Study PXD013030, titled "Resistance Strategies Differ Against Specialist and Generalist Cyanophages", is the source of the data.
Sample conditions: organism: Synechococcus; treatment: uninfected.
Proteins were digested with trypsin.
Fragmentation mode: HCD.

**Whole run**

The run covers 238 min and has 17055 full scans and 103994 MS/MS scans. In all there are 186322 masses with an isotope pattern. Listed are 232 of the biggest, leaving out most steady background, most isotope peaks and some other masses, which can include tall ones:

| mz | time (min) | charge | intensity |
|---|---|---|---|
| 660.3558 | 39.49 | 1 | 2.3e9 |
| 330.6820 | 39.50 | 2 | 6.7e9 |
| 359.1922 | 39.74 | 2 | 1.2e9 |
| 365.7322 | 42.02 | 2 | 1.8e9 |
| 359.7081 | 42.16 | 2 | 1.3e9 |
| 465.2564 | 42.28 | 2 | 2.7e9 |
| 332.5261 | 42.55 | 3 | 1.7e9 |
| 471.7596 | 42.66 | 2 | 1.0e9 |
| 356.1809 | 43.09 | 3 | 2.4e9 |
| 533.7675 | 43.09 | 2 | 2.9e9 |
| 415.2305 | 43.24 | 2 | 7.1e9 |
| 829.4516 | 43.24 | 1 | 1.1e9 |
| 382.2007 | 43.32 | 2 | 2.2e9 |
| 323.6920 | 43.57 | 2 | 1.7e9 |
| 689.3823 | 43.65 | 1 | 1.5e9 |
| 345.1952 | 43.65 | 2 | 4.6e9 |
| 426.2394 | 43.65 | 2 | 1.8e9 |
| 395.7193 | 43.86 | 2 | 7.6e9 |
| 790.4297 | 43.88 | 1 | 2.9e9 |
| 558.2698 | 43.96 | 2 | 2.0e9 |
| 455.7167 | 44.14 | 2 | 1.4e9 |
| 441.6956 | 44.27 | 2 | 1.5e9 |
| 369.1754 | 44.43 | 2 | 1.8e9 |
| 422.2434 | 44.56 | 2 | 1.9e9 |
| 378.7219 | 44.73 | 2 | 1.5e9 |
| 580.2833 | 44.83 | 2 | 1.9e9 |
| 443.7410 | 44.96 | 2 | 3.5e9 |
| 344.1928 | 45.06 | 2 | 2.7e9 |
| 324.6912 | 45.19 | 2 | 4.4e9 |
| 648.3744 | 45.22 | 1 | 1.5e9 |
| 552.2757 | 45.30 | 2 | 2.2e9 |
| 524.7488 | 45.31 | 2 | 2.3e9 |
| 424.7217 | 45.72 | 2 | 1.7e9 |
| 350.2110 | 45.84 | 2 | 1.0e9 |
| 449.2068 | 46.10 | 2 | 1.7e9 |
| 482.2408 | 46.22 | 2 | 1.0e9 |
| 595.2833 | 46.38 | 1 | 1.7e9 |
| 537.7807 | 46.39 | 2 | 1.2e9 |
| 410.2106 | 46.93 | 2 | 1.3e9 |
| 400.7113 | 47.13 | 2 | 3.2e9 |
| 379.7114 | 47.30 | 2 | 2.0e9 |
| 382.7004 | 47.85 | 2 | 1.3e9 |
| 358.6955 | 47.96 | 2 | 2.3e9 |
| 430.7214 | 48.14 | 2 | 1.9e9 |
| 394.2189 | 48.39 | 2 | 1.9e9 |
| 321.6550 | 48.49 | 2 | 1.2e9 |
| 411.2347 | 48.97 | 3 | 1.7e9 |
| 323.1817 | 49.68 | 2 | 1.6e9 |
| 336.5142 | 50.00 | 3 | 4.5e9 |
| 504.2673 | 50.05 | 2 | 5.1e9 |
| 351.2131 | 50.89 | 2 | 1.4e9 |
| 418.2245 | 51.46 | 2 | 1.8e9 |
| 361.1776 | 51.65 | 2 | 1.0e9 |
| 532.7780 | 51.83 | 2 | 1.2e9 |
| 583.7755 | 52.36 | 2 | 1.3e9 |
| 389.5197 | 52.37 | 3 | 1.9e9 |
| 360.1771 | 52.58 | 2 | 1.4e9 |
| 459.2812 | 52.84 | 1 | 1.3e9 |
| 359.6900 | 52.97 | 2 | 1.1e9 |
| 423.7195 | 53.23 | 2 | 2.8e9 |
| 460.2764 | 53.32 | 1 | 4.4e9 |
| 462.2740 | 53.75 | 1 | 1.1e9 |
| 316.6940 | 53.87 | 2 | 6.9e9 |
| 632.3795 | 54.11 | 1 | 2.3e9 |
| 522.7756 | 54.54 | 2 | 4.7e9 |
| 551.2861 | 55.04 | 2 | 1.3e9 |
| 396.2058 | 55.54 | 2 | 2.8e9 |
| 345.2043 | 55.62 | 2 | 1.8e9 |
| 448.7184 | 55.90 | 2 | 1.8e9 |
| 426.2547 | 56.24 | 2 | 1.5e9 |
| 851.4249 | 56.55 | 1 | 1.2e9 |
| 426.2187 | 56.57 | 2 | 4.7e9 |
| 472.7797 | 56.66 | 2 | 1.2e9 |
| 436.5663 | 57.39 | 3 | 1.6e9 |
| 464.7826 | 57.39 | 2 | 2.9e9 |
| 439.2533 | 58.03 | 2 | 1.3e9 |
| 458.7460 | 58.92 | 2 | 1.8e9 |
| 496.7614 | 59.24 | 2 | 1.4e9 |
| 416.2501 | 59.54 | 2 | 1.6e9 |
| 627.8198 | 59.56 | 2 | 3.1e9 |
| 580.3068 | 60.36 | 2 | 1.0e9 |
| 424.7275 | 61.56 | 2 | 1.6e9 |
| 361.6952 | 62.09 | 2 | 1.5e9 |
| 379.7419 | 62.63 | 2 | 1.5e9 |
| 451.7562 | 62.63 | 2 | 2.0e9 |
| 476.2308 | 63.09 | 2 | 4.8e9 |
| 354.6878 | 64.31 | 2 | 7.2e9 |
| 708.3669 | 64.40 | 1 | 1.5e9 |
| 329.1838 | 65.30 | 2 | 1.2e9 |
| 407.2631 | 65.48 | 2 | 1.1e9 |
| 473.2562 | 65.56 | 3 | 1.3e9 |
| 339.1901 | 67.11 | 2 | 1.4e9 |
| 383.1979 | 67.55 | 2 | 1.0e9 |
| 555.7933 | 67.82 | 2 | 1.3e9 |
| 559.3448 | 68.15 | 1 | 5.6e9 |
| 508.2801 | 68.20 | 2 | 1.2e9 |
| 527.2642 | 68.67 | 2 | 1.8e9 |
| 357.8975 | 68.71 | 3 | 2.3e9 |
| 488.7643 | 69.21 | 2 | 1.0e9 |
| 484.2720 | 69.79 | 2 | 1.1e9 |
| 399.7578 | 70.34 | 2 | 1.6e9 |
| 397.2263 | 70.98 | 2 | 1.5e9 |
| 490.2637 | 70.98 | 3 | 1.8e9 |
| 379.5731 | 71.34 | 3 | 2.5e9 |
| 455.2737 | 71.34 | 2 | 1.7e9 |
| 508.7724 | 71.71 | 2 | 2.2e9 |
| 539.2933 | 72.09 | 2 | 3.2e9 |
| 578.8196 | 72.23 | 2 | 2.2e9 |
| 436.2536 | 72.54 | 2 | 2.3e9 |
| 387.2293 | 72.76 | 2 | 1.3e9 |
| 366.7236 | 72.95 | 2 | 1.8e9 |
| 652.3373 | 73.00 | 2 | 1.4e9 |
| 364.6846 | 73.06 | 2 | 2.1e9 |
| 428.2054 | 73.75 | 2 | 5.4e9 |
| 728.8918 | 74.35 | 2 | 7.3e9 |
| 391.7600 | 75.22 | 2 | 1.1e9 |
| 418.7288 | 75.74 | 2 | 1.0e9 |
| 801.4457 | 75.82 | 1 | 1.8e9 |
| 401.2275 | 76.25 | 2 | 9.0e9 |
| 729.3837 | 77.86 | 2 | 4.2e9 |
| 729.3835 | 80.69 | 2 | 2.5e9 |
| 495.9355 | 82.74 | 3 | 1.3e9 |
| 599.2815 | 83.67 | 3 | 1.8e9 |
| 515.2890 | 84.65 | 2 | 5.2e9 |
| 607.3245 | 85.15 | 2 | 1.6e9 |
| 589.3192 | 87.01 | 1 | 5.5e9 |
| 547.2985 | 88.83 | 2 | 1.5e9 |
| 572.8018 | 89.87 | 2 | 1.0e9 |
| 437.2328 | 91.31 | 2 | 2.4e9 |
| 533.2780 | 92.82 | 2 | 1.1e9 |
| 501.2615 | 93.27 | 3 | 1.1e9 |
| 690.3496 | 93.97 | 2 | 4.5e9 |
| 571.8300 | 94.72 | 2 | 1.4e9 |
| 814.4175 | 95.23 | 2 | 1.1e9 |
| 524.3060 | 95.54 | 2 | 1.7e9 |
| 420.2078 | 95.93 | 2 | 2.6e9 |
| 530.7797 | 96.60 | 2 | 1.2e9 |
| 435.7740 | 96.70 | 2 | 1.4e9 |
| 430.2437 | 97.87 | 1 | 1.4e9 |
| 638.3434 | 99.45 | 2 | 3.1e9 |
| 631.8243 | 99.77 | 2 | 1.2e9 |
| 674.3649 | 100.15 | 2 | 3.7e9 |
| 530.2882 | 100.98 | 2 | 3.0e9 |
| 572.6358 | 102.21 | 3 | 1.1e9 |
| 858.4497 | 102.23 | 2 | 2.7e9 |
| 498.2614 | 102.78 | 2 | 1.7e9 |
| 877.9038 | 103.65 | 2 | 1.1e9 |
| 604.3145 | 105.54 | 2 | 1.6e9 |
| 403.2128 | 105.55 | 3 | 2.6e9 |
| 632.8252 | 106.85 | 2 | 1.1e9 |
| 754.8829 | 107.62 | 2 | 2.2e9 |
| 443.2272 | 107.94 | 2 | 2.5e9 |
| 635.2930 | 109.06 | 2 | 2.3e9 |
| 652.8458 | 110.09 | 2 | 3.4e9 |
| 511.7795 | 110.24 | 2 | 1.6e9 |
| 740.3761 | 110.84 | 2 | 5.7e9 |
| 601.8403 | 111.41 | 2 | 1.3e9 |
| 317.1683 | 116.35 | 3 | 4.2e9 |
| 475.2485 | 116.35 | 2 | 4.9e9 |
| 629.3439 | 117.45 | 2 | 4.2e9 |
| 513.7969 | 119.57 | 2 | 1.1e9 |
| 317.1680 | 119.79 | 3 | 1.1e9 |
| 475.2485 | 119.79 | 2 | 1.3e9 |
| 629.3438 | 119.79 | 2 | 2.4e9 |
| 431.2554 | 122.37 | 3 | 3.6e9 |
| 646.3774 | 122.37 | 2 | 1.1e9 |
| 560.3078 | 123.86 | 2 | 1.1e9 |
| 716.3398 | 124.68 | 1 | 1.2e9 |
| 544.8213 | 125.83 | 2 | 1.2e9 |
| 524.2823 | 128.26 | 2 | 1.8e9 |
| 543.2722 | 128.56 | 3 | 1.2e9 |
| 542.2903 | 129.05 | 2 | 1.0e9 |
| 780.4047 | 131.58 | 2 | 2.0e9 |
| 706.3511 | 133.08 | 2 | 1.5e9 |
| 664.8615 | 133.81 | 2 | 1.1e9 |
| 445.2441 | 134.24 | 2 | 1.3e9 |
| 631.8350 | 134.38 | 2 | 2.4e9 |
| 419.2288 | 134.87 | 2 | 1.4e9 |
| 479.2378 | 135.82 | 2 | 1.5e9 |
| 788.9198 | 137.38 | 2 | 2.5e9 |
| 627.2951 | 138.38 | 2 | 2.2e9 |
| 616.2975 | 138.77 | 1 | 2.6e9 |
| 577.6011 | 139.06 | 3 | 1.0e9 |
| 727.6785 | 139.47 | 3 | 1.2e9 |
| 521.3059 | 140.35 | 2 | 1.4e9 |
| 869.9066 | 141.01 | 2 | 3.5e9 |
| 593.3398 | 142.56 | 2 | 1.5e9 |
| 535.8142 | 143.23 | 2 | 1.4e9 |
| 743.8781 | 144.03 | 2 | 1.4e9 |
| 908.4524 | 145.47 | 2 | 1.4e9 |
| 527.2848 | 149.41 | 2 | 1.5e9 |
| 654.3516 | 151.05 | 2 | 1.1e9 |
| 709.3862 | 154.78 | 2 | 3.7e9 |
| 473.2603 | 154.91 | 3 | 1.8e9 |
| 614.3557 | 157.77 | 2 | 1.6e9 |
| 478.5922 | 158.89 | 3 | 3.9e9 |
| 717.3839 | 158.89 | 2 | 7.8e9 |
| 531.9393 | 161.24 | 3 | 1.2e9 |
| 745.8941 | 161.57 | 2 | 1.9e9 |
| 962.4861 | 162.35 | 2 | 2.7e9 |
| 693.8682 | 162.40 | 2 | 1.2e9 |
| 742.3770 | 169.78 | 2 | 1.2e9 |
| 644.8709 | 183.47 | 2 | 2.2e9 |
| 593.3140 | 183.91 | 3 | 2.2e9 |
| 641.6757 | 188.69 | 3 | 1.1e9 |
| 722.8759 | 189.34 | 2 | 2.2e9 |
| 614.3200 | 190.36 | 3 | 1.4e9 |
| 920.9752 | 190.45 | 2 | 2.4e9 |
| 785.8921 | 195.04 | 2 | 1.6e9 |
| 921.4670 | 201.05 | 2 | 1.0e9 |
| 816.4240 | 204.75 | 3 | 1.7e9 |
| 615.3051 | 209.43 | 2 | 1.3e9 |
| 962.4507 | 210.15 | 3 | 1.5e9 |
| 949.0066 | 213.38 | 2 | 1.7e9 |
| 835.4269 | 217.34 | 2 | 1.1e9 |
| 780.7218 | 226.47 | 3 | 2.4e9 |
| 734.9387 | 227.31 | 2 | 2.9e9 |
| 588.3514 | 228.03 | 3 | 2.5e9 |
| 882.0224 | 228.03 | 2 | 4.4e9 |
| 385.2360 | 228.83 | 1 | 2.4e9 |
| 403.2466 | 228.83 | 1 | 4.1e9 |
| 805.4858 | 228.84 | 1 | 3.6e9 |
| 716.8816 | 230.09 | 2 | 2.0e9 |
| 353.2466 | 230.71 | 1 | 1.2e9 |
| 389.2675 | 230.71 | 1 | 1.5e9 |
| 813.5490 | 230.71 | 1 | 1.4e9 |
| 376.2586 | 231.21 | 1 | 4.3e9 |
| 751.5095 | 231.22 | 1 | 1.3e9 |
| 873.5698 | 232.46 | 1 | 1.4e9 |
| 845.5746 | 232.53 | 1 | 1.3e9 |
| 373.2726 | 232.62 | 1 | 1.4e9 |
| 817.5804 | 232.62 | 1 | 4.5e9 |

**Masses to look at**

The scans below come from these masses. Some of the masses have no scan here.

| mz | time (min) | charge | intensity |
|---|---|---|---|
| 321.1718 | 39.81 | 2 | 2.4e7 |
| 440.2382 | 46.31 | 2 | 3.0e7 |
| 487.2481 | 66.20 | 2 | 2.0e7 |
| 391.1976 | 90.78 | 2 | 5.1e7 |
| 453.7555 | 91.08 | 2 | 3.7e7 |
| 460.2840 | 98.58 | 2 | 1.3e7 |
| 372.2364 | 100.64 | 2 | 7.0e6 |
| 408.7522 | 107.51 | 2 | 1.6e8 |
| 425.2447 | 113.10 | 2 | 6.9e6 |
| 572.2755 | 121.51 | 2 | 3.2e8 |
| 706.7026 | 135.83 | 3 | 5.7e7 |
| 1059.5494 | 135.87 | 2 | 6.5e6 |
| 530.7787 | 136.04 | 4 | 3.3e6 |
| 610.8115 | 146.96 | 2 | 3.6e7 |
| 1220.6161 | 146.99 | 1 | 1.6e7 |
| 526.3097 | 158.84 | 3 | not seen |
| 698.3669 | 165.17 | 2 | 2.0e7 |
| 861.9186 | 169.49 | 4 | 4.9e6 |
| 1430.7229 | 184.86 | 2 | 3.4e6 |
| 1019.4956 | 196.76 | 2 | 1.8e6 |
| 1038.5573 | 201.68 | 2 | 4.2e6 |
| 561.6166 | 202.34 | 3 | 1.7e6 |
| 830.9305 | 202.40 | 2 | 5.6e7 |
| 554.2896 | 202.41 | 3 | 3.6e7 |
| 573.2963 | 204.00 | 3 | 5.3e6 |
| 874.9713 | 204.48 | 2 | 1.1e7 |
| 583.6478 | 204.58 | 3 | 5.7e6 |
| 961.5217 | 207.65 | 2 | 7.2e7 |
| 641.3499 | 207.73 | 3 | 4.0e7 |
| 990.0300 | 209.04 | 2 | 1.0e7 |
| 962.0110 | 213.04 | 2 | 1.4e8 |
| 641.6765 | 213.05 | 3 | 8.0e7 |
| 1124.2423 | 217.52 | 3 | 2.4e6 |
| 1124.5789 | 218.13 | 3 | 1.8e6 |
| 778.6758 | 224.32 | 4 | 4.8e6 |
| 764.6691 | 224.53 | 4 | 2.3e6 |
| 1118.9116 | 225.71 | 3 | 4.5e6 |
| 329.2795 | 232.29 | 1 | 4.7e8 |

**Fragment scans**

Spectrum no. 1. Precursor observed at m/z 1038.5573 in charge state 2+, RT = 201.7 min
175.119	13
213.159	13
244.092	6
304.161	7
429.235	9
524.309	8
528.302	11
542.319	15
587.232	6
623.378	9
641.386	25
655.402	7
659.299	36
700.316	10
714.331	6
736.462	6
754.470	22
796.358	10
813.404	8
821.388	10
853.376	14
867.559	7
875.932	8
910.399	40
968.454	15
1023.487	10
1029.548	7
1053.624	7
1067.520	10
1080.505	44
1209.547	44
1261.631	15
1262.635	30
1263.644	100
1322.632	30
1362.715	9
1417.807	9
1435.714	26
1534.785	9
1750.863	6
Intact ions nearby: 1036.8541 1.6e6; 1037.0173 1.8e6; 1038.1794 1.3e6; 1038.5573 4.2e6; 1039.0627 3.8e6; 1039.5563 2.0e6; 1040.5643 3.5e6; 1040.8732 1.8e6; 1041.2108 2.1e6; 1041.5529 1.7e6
Fragment matches:
ion	m/z
y1	175.12
b2	213.16
y2	304.16
int. ISEV	429.24
b5-H2O	524.31
b5	542.32
b6-H2O	623.38
b6	641.39
y5	659.30
b7-H2O	736.46
b7	754.47
y6	796.36
y7	853.38
b8	867.56
y16 2+	875.93
y8	910.40
y9	1023.49
parent-H2O 2+	1029.55
b10	1053.62
y10	1080.51
y11	1209.55
y12	1322.63
b14	1417.81
y13	1435.71
y14	1534.79
y16	1750.86
Sequence: VLISEVLIEGIGGHPEEER
Match confidence: 90%

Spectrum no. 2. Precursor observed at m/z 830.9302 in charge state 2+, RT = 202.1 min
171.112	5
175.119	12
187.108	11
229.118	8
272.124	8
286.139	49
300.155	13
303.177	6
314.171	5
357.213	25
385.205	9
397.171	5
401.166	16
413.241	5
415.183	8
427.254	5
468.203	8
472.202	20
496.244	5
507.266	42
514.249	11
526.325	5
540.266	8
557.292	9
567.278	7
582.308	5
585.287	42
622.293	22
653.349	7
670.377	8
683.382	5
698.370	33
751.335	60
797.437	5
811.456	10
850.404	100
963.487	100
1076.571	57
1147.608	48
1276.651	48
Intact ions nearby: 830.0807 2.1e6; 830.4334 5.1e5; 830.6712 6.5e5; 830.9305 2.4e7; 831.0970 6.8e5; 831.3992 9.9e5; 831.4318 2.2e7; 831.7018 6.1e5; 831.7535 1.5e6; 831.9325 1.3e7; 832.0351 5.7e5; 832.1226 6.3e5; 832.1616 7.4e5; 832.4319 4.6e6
Fragment matches:
ion	m/z
b2	171.11
y1	175.12
int. VE	229.12
int. GDV	272.12
b3	286.14
int. VEA	300.16
y2	303.18
int. EAL	314.17
a4	357.21
b4	385.21
int. GDVE	401.17
int. VEAL	413.24
int. DVEA	415.18
int. EALL	427.25
b5-H2O	496.24
y4	507.27
b5	514.25
a6	557.29
b6-H2O	567.28
b6	585.29
y5	622.29
a7	670.38
b7	698.37
y6	751.34
b8	811.46
y7	850.40
y8	963.49
y9	1076.57
y10	1147.61
y11	1276.65
Sequence: IGDVEALLVEDGFQR
Match confidence: 99%

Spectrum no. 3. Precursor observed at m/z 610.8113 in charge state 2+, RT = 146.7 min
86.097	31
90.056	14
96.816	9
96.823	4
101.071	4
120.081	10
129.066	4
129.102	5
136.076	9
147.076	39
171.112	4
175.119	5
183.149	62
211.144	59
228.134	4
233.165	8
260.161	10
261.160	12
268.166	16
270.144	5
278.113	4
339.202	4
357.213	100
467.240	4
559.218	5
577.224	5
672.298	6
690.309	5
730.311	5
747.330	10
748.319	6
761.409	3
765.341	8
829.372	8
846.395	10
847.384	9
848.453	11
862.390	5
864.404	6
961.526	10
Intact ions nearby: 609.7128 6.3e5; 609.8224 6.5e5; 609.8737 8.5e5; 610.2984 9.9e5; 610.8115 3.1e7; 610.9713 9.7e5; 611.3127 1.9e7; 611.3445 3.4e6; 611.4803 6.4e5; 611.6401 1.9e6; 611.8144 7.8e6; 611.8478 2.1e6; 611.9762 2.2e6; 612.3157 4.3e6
Fragment matches:
ion	m/z
Imm-L/I	86.10
y1	90.06
y2-H2O	129.07
Imm-Y	136.08
y2	147.08
int. LG	171.11
int. PI-CO	183.15
int. PI	211.14
y3	260.16
int. PIG	268.17
int. YN	278.11
y4-H2O	339.20
y4	357.21
b5-H2O	577.22
b6-H2O	690.31
b7-H2O	747.33
b7-NH3	748.32
b7	765.34
b8-H2O	846.40
b8-NH3	847.38
b8	864.40
Sequence: ETYNSLGVPIGA
Match confidence: 90%

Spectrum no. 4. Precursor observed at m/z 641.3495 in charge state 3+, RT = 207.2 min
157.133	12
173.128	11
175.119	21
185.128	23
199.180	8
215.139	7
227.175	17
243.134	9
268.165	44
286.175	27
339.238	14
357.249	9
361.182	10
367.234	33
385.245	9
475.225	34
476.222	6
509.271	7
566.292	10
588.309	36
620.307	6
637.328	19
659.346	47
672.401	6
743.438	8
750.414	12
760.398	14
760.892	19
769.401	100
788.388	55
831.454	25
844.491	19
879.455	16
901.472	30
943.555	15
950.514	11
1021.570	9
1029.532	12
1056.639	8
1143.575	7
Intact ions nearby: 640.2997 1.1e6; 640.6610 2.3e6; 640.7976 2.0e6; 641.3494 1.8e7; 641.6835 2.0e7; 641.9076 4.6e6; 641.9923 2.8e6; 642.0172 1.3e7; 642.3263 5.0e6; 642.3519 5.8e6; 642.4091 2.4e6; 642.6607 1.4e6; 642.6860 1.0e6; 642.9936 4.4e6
Fragment matches:
ion	m/z
a2	157.13
y1	175.12
b2	185.13
int. LE-CO	215.14
int. LE	243.13
b3-H2O	268.17
b3	286.18
a4	357.25
y3	361.18
b4-H2O	367.23
b4	385.25
y4	475.23
int. PPSLN	509.27
int. PPSLNG	566.29
y5	588.31
y6	659.35
y15-H2O 2+	760.40
y15-NH3 2+	760.89
y15 2+	769.40
y7	788.39
y8	901.47
b11	1021.57
y10	1029.53
y11	1143.58
Sequence: IATVPPSLNGALEALNADR
Match confidence: 99%

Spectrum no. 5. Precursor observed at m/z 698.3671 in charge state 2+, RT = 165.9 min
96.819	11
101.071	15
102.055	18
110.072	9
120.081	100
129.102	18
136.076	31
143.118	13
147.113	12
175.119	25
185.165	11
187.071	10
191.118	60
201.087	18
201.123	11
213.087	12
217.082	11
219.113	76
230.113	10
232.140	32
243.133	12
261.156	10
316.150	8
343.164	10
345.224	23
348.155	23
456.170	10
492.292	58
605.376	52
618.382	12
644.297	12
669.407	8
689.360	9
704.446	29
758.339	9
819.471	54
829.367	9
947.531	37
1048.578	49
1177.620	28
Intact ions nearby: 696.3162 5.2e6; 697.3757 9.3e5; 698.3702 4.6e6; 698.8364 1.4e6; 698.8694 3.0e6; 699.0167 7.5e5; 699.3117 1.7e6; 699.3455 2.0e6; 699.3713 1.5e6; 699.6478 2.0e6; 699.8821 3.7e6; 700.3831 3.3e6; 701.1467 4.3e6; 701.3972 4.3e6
Fragment matches:
ion	m/z
Imm-Q	101.07
Imm-E	102.06
Imm-F	120.08
y1	175.12
a2	191.12
int. AE	201.09
b2	219.11
int. TQ	230.11
y2	232.14
int. QDV	343.16
y3	345.22
b3	348.16
y4	492.29
y5	605.38
parent-H2O 2+	689.36
y6	704.45
y7	819.47
y8	947.53
y9	1048.58
y10	1177.62
Sequence: FAETQDVIFLGR
Match confidence: 99%

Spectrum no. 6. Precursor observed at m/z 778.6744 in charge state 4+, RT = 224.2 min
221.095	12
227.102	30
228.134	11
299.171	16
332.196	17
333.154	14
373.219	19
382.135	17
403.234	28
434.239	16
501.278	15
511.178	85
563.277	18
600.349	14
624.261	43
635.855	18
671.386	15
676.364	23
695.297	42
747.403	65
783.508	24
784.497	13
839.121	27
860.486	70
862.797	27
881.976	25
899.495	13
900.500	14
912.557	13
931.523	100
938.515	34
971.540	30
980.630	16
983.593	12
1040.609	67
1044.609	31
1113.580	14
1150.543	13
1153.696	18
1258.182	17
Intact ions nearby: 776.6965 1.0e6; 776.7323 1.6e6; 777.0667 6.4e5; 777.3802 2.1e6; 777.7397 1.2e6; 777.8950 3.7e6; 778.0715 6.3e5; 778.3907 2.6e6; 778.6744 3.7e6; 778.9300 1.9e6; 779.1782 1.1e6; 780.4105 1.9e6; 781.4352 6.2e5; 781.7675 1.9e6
Fragment matches:
ion	m/z
b3	299.17
y3	373.22
y4	501.28
y5	600.35
y6	671.39
y22 3+	839.12
y23 3+	862.80
y16 2+	881.98
y8	899.50
y24 3+	900.50
b17 2+	931.52
y17 2+	938.52
y26 3+	971.54
y10	1113.58
y22 2+	1258.18
Sequence: AQVNLAPDK[Carbamidomethyl]ELLGLLTQHDVDIAVQPTR
Match confidence: 40%
Alternatives: AQVNLAPD[Carbamidomethyl]KELLGLLTQHDVDIAVQPTR (15%); AQVNLAPDKE[Carbamidomethyl]LLGLLTQHDVDIAVQPTR (15%); none of these (30%)

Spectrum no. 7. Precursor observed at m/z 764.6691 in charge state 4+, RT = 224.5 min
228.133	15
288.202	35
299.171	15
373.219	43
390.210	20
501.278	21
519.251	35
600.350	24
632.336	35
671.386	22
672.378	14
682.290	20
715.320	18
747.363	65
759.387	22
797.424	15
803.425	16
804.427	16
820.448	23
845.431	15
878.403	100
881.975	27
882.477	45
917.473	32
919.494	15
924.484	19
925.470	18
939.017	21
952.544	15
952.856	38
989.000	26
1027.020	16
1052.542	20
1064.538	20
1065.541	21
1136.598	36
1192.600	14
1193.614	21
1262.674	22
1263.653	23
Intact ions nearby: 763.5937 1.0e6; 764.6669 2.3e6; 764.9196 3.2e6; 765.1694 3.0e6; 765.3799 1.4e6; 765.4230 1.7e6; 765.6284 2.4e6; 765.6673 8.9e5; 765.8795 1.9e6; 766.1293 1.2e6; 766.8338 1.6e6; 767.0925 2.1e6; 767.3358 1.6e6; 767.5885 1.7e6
Fragment matches:
ion	m/z
b3	299.17
y3	373.22
y4	501.28
y5	600.35
y6	671.39
y14 2+	797.42
y22 3+	820.45
y15-NH3 2+	845.43
y16 2+	882.48
b9-H2O	919.49
y17 2+	939.02
y26 3+	952.86
b21 2+	1136.60
Sequence: AQVNLAPDKELLGLLTQ[Deamidated]HDVDIAVQPTR
Match confidence: 55%
Alternatives: AQVNLAPDKELLGLLTQHDVDIAVQPTR at M+1 (10%); AQVN[Deamidated]LAPDKELLGLLTQHDVDIAVQPTR (5%); none of these (30%)

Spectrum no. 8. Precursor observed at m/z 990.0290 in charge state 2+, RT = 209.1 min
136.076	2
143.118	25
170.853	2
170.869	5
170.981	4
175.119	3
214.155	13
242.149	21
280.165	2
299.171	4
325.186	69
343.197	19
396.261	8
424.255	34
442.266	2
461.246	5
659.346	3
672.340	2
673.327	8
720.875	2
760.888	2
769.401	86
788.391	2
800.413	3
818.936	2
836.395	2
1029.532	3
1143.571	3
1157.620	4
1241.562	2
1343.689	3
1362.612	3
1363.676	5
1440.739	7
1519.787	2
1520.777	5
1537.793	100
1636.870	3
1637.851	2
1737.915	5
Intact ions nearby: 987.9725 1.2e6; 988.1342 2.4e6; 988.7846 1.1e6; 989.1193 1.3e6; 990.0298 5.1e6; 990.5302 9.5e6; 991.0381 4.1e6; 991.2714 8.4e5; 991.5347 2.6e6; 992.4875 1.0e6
Against scan 4, the neutral mass is about 57.02 Da heavier. The peaks in common include scan 4's y1, y6, y7, y10, y11 and y15 2+. Moved by the same mass: scan 4's b2 to 242.15, b3 to 343.20, b4 to 442.27.
Fragment matches:
ion	m/z
a1	143.12
y1	175.12
a2	214.16
b2	242.15
int. ALN	299.17
b3-H2O	325.19
b3	343.20
b4-H2O	424.26
b4	442.27
y6	659.35
y14 2+	720.88
y15-NH3 2+	760.89
y15 2+	769.40
y7	788.39
y16 2+	818.94
y10	1029.53
y11	1143.57
y13	1343.69
y14	1440.74
y15-H2O	1519.79
y15-NH3	1520.78
y15	1537.79
y16	1636.87
y17	1737.92
Sequence: [Carbamidomethyl]-IATVPPSLNGALEALNADR
Match confidence: 70%
Alternatives: none of these (30%)

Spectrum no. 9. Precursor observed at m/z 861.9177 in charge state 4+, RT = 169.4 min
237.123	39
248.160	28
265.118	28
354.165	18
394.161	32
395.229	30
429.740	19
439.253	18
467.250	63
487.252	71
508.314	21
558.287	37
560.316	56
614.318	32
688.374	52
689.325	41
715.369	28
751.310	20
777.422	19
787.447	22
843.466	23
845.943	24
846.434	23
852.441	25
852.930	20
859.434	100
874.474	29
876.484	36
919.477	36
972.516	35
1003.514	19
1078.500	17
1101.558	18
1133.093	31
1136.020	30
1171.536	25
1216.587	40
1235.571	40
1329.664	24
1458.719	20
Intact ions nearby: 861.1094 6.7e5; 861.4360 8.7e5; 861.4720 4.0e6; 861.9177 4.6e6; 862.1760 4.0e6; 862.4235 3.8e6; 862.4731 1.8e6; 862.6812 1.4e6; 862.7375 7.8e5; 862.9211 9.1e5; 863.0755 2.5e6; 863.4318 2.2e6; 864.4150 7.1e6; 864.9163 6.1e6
Fragment matches:
ion	m/z
b8-H2O 2+	429.74
y5	560.32
y6	688.37
b15-H2O 2+	715.37
b7	777.42
y7	787.45
b17 2+	845.94
y8	874.47
b8	876.48
b18 2+	919.48
y9	1003.51
y20 2+	1078.50
y21 2+	1136.02
y22 2+	1171.54
y24 2+	1235.57
Sequence: M[Oxidation]KSVITTVVGAADSASRFPSASDM[Oxidation]ESVQGSIQR
Match confidence: 90%

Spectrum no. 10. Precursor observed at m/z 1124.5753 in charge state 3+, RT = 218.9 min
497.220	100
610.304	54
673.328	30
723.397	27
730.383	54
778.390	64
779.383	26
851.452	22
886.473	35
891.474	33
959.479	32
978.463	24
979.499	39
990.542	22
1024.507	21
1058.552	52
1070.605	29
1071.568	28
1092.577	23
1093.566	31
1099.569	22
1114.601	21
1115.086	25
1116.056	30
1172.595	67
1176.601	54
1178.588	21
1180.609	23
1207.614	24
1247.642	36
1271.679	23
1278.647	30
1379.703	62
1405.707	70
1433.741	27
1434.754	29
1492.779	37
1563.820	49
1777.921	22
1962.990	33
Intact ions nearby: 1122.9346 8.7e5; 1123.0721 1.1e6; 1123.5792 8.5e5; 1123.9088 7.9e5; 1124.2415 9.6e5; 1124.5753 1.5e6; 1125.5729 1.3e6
Fragment matches:
ion	m/z
y7	778.39
y8	891.47
b9	959.48
y9	990.54
b10	1058.55
y23 2+	1099.57
b11	1172.60
y11	1176.60
y12	1247.64
y14	1405.71
Sequence: VPYIQTDAAVNPGNSGGPLISAAGEVIGM[Oxidation]NTAIR at M+2
Match confidence: 90%

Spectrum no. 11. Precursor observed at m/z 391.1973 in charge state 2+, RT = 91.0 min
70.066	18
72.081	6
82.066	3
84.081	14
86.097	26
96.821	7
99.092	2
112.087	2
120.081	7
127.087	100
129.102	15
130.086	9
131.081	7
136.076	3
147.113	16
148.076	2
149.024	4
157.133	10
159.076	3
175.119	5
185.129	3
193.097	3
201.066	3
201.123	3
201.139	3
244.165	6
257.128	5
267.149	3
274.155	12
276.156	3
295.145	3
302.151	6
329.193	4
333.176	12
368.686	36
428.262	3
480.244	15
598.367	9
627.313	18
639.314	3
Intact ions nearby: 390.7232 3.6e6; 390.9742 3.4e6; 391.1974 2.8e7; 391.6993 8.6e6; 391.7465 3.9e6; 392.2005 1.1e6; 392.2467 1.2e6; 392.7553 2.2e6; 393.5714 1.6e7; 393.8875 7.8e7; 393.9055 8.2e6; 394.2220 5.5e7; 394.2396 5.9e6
Fragment matches:
ion	m/z
Imm-V	72.08
Imm-K-NH3	84.08
Imm-F	120.08
y1-H2O	129.10
y1-NH3	130.09
y1	147.11
a3	274.16
y2	276.16
b3	302.15
y3	333.18
y4	480.24
Sequence: VAMFGEK
Match confidence: 98%

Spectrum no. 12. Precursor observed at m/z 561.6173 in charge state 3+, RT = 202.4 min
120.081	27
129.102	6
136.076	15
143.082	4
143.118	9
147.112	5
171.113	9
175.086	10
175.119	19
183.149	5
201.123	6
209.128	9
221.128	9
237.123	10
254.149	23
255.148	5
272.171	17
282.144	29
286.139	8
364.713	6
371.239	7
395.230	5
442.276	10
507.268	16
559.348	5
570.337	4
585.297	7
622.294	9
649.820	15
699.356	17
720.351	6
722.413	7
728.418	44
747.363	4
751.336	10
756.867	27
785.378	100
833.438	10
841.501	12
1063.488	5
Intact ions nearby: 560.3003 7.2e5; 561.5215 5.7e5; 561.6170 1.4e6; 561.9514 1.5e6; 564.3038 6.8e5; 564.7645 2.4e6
Against scan 2, this peptide measures about 21.98 Da heavier. Recurring here: scan 2's b2, b3, y1, y4, y5 and y6. Shifted by that mass: that scan's b7 to 720.35, b8 to 833.44.
Fragment matches:
ion	m/z
Imm-F	120.08
a2	143.12
b2	171.11
y1	175.12
b3	286.14
y4	507.27
y5	622.29
y11 2+	649.82
y12 2+	699.36
b7	720.35
y6	751.34
y13 2+	756.87
y14 2+	785.38
b8	833.44
Sequence: IGDVEALLVEDGFQR with a sodium ion in place of a proton (+21.982 Da); the site is not settled
Match confidence: 90%

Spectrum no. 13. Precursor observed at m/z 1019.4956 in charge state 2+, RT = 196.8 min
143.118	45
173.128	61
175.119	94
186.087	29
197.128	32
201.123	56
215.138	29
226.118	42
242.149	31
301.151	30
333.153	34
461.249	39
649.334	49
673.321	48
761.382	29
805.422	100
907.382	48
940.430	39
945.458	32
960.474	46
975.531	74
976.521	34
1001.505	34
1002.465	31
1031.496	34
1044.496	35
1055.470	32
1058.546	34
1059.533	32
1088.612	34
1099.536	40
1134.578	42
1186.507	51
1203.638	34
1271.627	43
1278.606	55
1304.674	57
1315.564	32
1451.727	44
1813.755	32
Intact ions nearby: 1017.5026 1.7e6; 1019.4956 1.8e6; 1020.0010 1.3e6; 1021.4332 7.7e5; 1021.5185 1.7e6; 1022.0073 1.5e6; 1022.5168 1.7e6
Fragment matches:
ion	m/z
a2	173.13
y1	175.12
b2	201.12
y5	649.33
y7	805.42
y9	975.53
y10	1088.61
y11	1203.64
y13	1451.73
Sequence: TVADEAM[Oxidation]TDLGIGVMTLER
Match confidence: 99%

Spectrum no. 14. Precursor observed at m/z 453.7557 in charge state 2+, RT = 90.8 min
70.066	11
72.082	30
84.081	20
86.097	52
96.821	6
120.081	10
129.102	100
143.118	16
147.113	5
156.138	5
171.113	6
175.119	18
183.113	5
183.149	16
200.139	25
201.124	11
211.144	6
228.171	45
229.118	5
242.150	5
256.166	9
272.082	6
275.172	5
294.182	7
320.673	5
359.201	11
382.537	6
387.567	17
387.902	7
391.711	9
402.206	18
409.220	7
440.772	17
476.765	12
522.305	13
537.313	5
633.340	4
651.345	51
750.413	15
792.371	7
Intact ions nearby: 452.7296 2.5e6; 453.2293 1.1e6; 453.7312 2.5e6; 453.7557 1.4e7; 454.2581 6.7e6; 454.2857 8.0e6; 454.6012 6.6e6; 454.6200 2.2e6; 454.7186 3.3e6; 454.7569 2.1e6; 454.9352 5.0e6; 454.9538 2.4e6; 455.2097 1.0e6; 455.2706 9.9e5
Fragment matches:
ion	m/z
Imm-V	72.08
Imm-L/I	86.10
a1	129.10
y1	175.12
int. VE-CO	201.12
a2	228.17
int. VE	229.12
b2	256.17
y3	409.22
y4	522.31
y5-H2O	633.34
y5	651.35
y6	750.41
Sequence: [Carbamidomethyl]-VVELAYR
Match confidence: 80%
Alternatives: none of these (20%)

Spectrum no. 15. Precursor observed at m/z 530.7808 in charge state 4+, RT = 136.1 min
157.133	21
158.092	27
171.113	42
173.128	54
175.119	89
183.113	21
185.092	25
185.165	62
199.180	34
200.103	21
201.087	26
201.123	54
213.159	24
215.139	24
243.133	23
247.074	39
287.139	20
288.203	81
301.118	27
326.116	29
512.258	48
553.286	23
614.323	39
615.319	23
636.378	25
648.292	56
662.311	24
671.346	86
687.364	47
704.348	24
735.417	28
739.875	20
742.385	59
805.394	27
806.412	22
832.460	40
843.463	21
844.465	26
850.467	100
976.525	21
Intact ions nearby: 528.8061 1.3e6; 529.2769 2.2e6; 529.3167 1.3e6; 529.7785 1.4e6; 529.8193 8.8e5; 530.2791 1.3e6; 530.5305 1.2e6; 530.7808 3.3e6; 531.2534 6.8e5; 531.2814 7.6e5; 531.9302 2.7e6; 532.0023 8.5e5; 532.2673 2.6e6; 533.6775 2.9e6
Fragment matches:
ion	m/z
y1-NH3	158.09
b2	171.11
y1	175.12
y2	288.20
b12 2+	553.29
y5	614.32
y6	671.35
y7	742.39
b11	976.53
Sequence: AVVVHGAGGLDEASLAGPNDLR at M+2
Match confidence: 90%

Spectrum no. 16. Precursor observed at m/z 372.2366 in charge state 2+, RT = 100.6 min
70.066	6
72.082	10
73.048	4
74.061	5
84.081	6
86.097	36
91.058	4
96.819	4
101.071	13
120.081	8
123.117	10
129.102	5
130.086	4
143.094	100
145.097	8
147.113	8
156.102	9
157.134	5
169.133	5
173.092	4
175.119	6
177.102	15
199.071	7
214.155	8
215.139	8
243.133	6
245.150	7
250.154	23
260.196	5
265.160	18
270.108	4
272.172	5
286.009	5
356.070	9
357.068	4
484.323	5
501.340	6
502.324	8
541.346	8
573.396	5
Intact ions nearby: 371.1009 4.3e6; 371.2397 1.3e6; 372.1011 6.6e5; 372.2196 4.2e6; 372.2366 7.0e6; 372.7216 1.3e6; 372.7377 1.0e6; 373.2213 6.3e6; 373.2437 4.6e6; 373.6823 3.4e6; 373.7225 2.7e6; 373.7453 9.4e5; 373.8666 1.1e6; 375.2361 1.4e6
Fragment matches: none
Sequence: no confident match

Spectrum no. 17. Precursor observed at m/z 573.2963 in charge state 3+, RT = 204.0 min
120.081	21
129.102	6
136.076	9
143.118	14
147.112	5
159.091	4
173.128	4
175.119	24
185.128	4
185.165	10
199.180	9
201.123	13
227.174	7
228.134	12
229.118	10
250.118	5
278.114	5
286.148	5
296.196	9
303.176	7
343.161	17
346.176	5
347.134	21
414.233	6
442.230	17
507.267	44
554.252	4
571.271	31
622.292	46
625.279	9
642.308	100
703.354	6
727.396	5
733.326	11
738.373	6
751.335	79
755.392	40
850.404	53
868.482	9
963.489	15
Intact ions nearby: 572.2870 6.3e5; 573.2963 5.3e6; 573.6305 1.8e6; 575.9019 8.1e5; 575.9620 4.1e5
Against scan 2, the neutral mass is about 57.02 Da heavier. The peaks in common include that scan's y1, y2, y4, y5, y6, y7 and y8. Moved by the same mass: scan 2's b2 to 228.13, b3 to 343.16, b4 to 442.23, b5 to 571.27, b6 to 642.31.
Fragment matches:
ion	m/z
Imm-F	120.08
a1	143.12
y1	175.12
int. AL	185.13
int. LL-CO	199.18
int. VE-CO	201.12
int. LL	227.17
b2	228.13
int. VE	229.12
y2-NH3	286.15
y2	303.18
b3	343.16
a4	414.23
b4	442.23
y4	507.27
b5	571.27
y5	622.29
b6	642.31
a7	727.40
y6-H2O	733.33
y6	751.34
b7	755.39
y7	850.40
b8	868.48
y8	963.49
Sequence: [Carbamidomethyl]-IGDVEALLVEDGFQR
Match confidence: 70%
Alternatives: none of these (30%)

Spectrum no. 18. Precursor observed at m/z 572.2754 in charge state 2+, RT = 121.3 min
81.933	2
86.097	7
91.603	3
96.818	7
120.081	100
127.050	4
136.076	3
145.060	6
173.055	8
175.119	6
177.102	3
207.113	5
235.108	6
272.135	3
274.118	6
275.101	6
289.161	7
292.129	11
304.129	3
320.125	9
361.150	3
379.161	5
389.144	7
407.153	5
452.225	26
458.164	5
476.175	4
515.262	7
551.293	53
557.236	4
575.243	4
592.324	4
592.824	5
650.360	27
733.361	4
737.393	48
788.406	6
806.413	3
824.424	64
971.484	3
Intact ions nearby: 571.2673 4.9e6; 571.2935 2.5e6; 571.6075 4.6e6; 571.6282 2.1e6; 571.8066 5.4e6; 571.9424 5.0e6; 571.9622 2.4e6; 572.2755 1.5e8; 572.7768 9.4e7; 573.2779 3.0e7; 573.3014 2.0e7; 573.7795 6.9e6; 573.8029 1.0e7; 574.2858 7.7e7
Fragment matches: none
Sequence: no reliable match

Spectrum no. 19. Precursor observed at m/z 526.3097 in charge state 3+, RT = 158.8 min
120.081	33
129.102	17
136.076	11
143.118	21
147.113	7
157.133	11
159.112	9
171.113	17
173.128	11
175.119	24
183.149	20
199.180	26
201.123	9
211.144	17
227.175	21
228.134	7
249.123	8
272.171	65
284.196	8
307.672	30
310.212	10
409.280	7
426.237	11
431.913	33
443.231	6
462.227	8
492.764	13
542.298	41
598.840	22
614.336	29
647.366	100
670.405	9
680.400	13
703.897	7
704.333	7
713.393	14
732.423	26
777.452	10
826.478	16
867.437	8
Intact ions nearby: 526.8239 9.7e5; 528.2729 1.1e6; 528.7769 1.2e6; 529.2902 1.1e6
Fragment matches:
ion	m/z
a2	143.12
b2	171.11
y1	175.12
int. LP-CO	183.15
int. LP	211.14
b3	284.20
y5 2+	307.67
int. PLV	310.21
int. PLVV	409.28
y12 3+	431.91
y8 2+	443.23
y9 2+	492.76
y10 2+	542.30
y11 2+	598.84
y5	614.34
y12 2+	647.37
y14 2+	732.42
y8-H2O	867.44
Sequence: LGLPLVVVGDGPERR
Match confidence: 99%

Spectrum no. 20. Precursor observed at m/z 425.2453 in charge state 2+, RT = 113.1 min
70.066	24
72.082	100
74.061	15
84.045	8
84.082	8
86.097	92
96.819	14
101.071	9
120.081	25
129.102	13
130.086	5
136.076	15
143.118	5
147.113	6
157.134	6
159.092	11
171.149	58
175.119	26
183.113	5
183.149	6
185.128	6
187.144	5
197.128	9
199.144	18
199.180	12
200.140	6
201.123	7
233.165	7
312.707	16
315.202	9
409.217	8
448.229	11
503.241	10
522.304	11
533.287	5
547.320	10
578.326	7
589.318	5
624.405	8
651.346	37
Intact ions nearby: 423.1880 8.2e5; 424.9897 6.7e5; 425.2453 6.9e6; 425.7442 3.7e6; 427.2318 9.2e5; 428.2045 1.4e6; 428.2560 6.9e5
Fragment matches:
ion	m/z
Imm-V	72.08
Imm-E-H2O	84.05
Imm-L/I	86.10
Imm-Y	136.08
int. LA-CO	157.13
a2	171.15
y1	175.12
int. LA	185.13
b2	199.14
y3	409.22
y4	522.30
y5	651.35
Sequence: VVELAYR
Match confidence: 98%

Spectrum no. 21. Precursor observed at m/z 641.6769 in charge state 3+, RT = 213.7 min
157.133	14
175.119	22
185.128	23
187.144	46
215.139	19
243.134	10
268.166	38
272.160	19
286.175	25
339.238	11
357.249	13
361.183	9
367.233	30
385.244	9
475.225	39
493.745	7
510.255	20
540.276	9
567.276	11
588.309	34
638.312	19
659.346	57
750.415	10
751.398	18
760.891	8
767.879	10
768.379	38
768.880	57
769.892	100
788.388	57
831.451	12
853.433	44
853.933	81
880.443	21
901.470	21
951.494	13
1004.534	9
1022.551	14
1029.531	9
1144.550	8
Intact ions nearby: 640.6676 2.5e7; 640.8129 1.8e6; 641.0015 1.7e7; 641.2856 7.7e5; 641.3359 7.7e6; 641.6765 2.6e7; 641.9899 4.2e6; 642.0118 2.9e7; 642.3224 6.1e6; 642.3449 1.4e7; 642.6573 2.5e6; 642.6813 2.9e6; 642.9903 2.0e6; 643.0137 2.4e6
Relative to scan 4, the neutral mass is about 0.98 Da heavier. Shared peaks include that scan's y1, y3, y4, y5, y6, y7, y8 and y10. Shifted by that mass, divided by the ion's charge: scan 4's b11 to 1022.55, y11 to 1144.55, y15 2+ to 769.89.
Fragment matches:
ion	m/z
a2	157.13
y1	175.12
b2	185.13
int. LE-CO	215.14
int. LE	243.13
b3-H2O	268.17
int. ATV	272.16
b3	286.18
a4	357.25
y3	361.18
b4-H2O	367.23
b4	385.24
y4	475.23
int. PPSLN[Deamidated]	510.26
int. PPSLN[Deamidated]G	567.28
y5	588.31
y6	659.35
y15-H2O 2+	760.89
y15 2+	769.89
y7	788.39
y8	901.47
b11-H2O	1004.53
b11	1022.55
y10	1029.53
y11	1144.55
Sequence: IATVPPSLN[Deamidated]GALEALNADR
Match confidence: 95%

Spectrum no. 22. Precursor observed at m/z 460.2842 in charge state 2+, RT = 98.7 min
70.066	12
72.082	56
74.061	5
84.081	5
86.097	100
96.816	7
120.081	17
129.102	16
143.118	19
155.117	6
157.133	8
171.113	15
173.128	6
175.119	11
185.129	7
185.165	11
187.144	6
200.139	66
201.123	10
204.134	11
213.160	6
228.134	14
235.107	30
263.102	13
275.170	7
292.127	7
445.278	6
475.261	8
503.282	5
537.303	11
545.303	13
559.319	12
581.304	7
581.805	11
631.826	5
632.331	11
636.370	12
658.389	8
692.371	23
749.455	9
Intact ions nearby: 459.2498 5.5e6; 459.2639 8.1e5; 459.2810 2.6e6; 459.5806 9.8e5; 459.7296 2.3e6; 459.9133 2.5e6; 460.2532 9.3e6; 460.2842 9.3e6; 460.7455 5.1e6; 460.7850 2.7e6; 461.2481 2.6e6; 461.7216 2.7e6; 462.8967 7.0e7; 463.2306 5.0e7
Fragment matches:
ion	m/z
Imm-V	72.08
Imm-K-NH3	84.08
Imm-L/I	86.10
y1-H2O	129.10
a2	143.12
b2	171.11
int. AGV	228.13
int. YAG	292.13
y5	537.30
y6	636.37
y7	749.46
Sequence: VAIVYAGVK
Match confidence: 65%
Alternatives: none of these (35%)

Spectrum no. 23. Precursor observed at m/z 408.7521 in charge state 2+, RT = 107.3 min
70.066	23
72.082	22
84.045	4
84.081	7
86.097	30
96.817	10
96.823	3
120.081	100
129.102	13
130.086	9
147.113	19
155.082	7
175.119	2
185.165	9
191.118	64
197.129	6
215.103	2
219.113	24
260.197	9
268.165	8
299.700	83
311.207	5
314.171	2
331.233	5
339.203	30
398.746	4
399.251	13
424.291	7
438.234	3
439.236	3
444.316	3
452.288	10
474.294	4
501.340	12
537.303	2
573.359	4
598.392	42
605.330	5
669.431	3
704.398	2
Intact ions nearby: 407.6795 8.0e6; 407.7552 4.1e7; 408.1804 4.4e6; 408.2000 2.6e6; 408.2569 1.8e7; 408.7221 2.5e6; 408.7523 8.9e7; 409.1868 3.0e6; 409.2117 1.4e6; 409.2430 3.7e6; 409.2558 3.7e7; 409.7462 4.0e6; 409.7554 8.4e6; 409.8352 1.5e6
Fragment matches:
ion	m/z
Imm-P	70.07
Imm-K-NH3	84.08
Imm-L/I	86.10
Imm-F	120.08
y1-H2O	129.10
y1-NH3	130.09
y1	147.11
int. PG	155.08
a2	191.12
b2	219.11
y2	260.20
int. PGL	268.17
y6 2+	299.70
y3	331.23
int. APGL	339.20
y4	444.32
int. PGLAI	452.29
y5	501.34
y6	598.39
y7	669.43
Sequence: FAPGLAIK
Match confidence: 99%

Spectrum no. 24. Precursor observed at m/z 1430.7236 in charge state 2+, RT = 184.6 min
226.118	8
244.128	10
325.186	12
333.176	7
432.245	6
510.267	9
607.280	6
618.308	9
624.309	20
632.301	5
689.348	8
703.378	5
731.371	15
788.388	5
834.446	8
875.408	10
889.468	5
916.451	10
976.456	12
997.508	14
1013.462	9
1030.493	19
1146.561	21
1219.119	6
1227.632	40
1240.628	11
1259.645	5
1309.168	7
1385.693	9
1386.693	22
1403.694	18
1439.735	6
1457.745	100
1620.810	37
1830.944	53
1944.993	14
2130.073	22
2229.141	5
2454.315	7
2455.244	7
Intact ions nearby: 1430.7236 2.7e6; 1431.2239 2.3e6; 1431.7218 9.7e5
Fragment matches:
ion	m/z
b3-H2O	226.12
b3	244.13
int. PQV	325.19
y3	333.18
y4	432.25
int. PQVGQ	510.27
y6	618.31
int. PQVGQN	624.31
b6	632.30
y7	689.35
a7	703.38
b7	731.37
b8	788.39
y9	875.41
b9	916.45
y10	976.46
b10-NH3	1013.46
b10	1030.49
y12	1146.56
y24-NH3 2+	1219.12
y24 2+	1227.63
b12	1240.63
y13	1259.65
y25 2+	1309.17
b13-H2O	1385.69
b13	1403.69
y15-H2O	1439.74
y15	1457.75
y16	1620.81
y18	1830.94
y19	1944.99
y21	2130.07
y22	2229.14
Sequence: TAAYPQVGQNPIYPTLGLTGEAGEVADK
Match confidence: 99%

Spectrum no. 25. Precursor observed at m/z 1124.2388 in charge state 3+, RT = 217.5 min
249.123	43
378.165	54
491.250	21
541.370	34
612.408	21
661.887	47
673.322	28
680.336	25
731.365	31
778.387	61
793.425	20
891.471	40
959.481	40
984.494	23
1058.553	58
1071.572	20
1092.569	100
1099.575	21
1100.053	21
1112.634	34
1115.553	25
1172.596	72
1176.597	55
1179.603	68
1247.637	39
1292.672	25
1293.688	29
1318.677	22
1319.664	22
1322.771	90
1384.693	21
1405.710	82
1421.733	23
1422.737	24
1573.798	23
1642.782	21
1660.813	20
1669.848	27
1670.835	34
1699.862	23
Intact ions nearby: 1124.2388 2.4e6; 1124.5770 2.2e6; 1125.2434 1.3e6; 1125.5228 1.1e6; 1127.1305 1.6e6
Fragment matches:
ion	m/z
y7	778.39
y8	891.47
b9	959.48
b10	1058.55
y23 2+	1100.05
b11	1172.60
y11	1176.60
y12	1247.64
y13	1318.68
y14	1405.71
b17	1642.78
Sequence: VPYIQTDAAVNPGN[Deamidated]SGGPLISAAGEVIGM[Oxidation]NTAIR
Match confidence: 60%
Alternatives: VPYIQTDAAVNPGNSGGPLISAAGEVIGM[Oxidation]NTAIR at M+1 (20%); none of these (20%)

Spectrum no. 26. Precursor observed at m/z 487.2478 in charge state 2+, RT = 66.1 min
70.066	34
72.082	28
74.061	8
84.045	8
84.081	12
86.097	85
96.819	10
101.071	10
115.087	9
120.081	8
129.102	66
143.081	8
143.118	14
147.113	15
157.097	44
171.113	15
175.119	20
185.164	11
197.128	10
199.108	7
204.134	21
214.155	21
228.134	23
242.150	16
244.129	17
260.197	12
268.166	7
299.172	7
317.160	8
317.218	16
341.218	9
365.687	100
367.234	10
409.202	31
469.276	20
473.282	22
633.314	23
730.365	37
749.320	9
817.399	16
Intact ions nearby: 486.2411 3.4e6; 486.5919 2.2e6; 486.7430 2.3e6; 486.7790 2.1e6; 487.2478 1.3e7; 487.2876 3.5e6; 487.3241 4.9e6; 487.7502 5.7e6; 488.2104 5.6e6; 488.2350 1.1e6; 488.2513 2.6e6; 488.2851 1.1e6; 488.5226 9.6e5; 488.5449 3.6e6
Fragment matches:
ion	m/z
Imm-P	70.07
Imm-V	72.08
Imm-L/I	86.10
a2	129.10
int. GL-CO	143.12
b2	157.10
int. GL	171.11
y1	175.12
int. GLG	228.13
int. LGA	242.15
b3	244.13
int. GLGA	299.17
y6 2+	317.16
y7 2+	365.69
y8 2+	409.20
y5	473.28
y6	633.31
y7	730.37
y8	817.40
Sequence: GVSPC[Carbamidomethyl]GLGAR
Match confidence: 99%

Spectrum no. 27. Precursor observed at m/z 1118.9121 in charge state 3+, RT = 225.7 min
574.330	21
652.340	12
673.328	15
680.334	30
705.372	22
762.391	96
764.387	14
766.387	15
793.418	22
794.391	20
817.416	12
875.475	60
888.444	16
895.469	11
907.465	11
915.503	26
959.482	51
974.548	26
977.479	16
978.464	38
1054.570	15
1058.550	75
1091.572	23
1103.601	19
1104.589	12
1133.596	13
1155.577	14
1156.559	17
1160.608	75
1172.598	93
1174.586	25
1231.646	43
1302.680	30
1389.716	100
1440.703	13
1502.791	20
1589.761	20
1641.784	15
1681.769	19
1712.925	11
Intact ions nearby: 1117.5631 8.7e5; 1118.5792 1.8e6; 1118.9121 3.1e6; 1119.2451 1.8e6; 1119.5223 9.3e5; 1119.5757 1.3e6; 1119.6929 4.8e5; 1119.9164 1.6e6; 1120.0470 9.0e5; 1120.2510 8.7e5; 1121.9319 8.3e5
Fragment matches:
ion	m/z
y5	574.33
y6	705.37
y7	762.39
b7	817.42
y8	875.48
b8	888.44
b9	959.48
y9	974.55
b10	1058.55
y23 2+	1091.57
b11-NH3	1155.58
y11	1160.61
b11	1172.60
y12	1231.65
y13	1302.68
y14	1389.72
b14	1440.70
y15	1502.79
b17	1641.78
y17	1712.93
Sequence: VPYIQTDAAVNPGNSGGPLISAAGEVIGMNTAIR at M+1
Match confidence: 99%

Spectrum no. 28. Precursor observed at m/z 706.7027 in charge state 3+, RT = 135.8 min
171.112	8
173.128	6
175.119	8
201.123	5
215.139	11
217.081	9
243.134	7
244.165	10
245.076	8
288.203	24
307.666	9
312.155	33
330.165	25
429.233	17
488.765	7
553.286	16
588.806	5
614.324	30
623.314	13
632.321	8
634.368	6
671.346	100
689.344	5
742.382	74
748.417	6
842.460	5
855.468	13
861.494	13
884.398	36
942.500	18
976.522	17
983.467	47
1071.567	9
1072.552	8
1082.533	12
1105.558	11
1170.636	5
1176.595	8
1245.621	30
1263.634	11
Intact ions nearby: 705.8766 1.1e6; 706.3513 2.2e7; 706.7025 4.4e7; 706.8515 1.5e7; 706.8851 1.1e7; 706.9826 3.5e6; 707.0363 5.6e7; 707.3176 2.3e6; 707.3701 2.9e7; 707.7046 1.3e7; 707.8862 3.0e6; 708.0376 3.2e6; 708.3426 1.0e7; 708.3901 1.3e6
Fragment matches:
ion	m/z
b2	171.11
int. SL-CO	173.13
y1	175.12
int. SL	201.12
int. DE-CO	217.08
int. DE	245.08
y2	288.20
y5 2+	307.67
b11 2+	488.77
b12 2+	553.29
b13 2+	588.81
y5	614.32
b14-H2O 2+	623.31
b14 2+	632.32
b7	634.37
y6	671.35
y7	742.38
b9	748.42
y8	855.47
b10	861.49
y9	942.50
b11	976.52
b12	1105.56
b13	1176.60
b14-H2O	1245.62
b14	1263.63
Sequence: AVVVHGAGGLDEASLAGPNDLR
Match confidence: 99%

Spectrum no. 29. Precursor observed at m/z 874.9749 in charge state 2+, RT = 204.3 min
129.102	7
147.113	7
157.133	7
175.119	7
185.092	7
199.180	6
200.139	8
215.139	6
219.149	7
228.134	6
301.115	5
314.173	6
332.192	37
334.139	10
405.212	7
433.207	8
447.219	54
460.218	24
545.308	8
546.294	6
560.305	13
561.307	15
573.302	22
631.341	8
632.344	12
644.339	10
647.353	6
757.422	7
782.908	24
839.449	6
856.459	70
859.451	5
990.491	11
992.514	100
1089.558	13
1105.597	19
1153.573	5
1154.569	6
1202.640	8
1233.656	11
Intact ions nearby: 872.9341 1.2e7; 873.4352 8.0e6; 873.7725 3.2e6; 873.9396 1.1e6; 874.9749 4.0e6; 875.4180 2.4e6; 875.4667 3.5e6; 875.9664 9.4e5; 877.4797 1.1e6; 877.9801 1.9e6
Fragment matches:
ion	m/z
y1-H2O	129.10
y1	147.11
b3	334.14
a4	405.21
b4	433.21
b5	546.29
y8	859.45
y9	990.49
y10	1089.56
y11	1202.64
Sequence: FADVILVMDQGALVEK at M+1
Match confidence: 90%

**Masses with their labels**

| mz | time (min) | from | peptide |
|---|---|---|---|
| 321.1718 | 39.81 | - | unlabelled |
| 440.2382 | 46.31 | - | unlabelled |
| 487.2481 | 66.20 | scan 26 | GVSPC[Carbamidomethyl]GLGAR |
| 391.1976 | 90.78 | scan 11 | VAMFGEK |
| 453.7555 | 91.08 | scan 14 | [Carbamidomethyl]-VVELAYR (uncertain) |
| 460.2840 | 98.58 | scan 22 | VAIVYAGVK (uncertain) |
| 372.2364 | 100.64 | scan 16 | unlabelled |
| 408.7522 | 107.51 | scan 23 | FAPGLAIK |
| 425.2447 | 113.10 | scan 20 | VVELAYR |
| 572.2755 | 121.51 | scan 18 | unlabelled |
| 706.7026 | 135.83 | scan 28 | AVVVHGAGGLDEASLAGPNDLR |
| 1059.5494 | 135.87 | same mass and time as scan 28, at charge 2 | AVVVHGAGGLDEASLAGPNDLR |
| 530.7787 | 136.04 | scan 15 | AVVVHGAGGLDEASLAGPNDLR at M+2 |
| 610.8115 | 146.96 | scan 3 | ETYNSLGVPIGA |
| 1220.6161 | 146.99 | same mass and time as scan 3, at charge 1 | ETYNSLGVPIGA |
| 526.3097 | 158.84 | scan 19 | LGLPLVVVGDGPERR |
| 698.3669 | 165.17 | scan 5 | FAETQDVIFLGR |
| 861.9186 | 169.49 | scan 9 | M[Oxidation]KSVITTVVGAADSASRFPSASDM[Oxidation]ESVQGSIQR |
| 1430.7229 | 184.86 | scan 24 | TAAYPQVGQNPIYPTLGLTGEAGEVADK |
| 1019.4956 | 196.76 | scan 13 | TVADEAM[Oxidation]TDLGIGVMTLER |
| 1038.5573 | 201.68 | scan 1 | VLISEVLIEGIGGHPEEER |
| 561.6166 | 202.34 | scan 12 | IGDVEALLVEDGFQR, carrying a sodium ion in place of a proton (+21.982 Da) at an undetermined site |
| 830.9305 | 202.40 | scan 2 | IGDVEALLVEDGFQR |
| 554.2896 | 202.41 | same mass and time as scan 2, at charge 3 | IGDVEALLVEDGFQR |
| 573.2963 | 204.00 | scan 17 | [Carbamidomethyl]-IGDVEALLVEDGFQR (uncertain) |
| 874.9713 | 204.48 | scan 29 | FADVILVMDQGALVEK at M+1 |
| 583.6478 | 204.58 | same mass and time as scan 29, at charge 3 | FADVILVMDQGALVEK at M+1 |
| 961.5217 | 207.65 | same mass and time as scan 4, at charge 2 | IATVPPSLNGALEALNADR |
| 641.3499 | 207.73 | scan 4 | IATVPPSLNGALEALNADR |
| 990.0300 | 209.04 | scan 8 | [Carbamidomethyl]-IATVPPSLNGALEALNADR (uncertain) |
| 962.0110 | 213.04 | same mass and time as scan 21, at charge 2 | IATVPPSLN[Deamidated]GALEALNADR |
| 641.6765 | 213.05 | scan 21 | IATVPPSLN[Deamidated]GALEALNADR |
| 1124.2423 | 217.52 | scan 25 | VPYIQTDAAVNPGN[Deamidated]SGGPLISAAGEVIGM[Oxidation]NTAIR (uncertain) |
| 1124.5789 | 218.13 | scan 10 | VPYIQTDAAVNPGNSGGPLISAAGEVIGM[Oxidation]NTAIR at M+2 |
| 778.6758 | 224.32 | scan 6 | AQVNLAPDK[Carbamidomethyl]ELLGLLTQHDVDIAVQPTR (only a guess) |
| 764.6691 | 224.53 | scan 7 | AQVNLAPDKELLGLLTQ[Deamidated]HDVDIAVQPTR (uncertain) |
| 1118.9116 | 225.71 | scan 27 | VPYIQTDAAVNPGNSGGPLISAAGEVIGMNTAIR at M+1 |
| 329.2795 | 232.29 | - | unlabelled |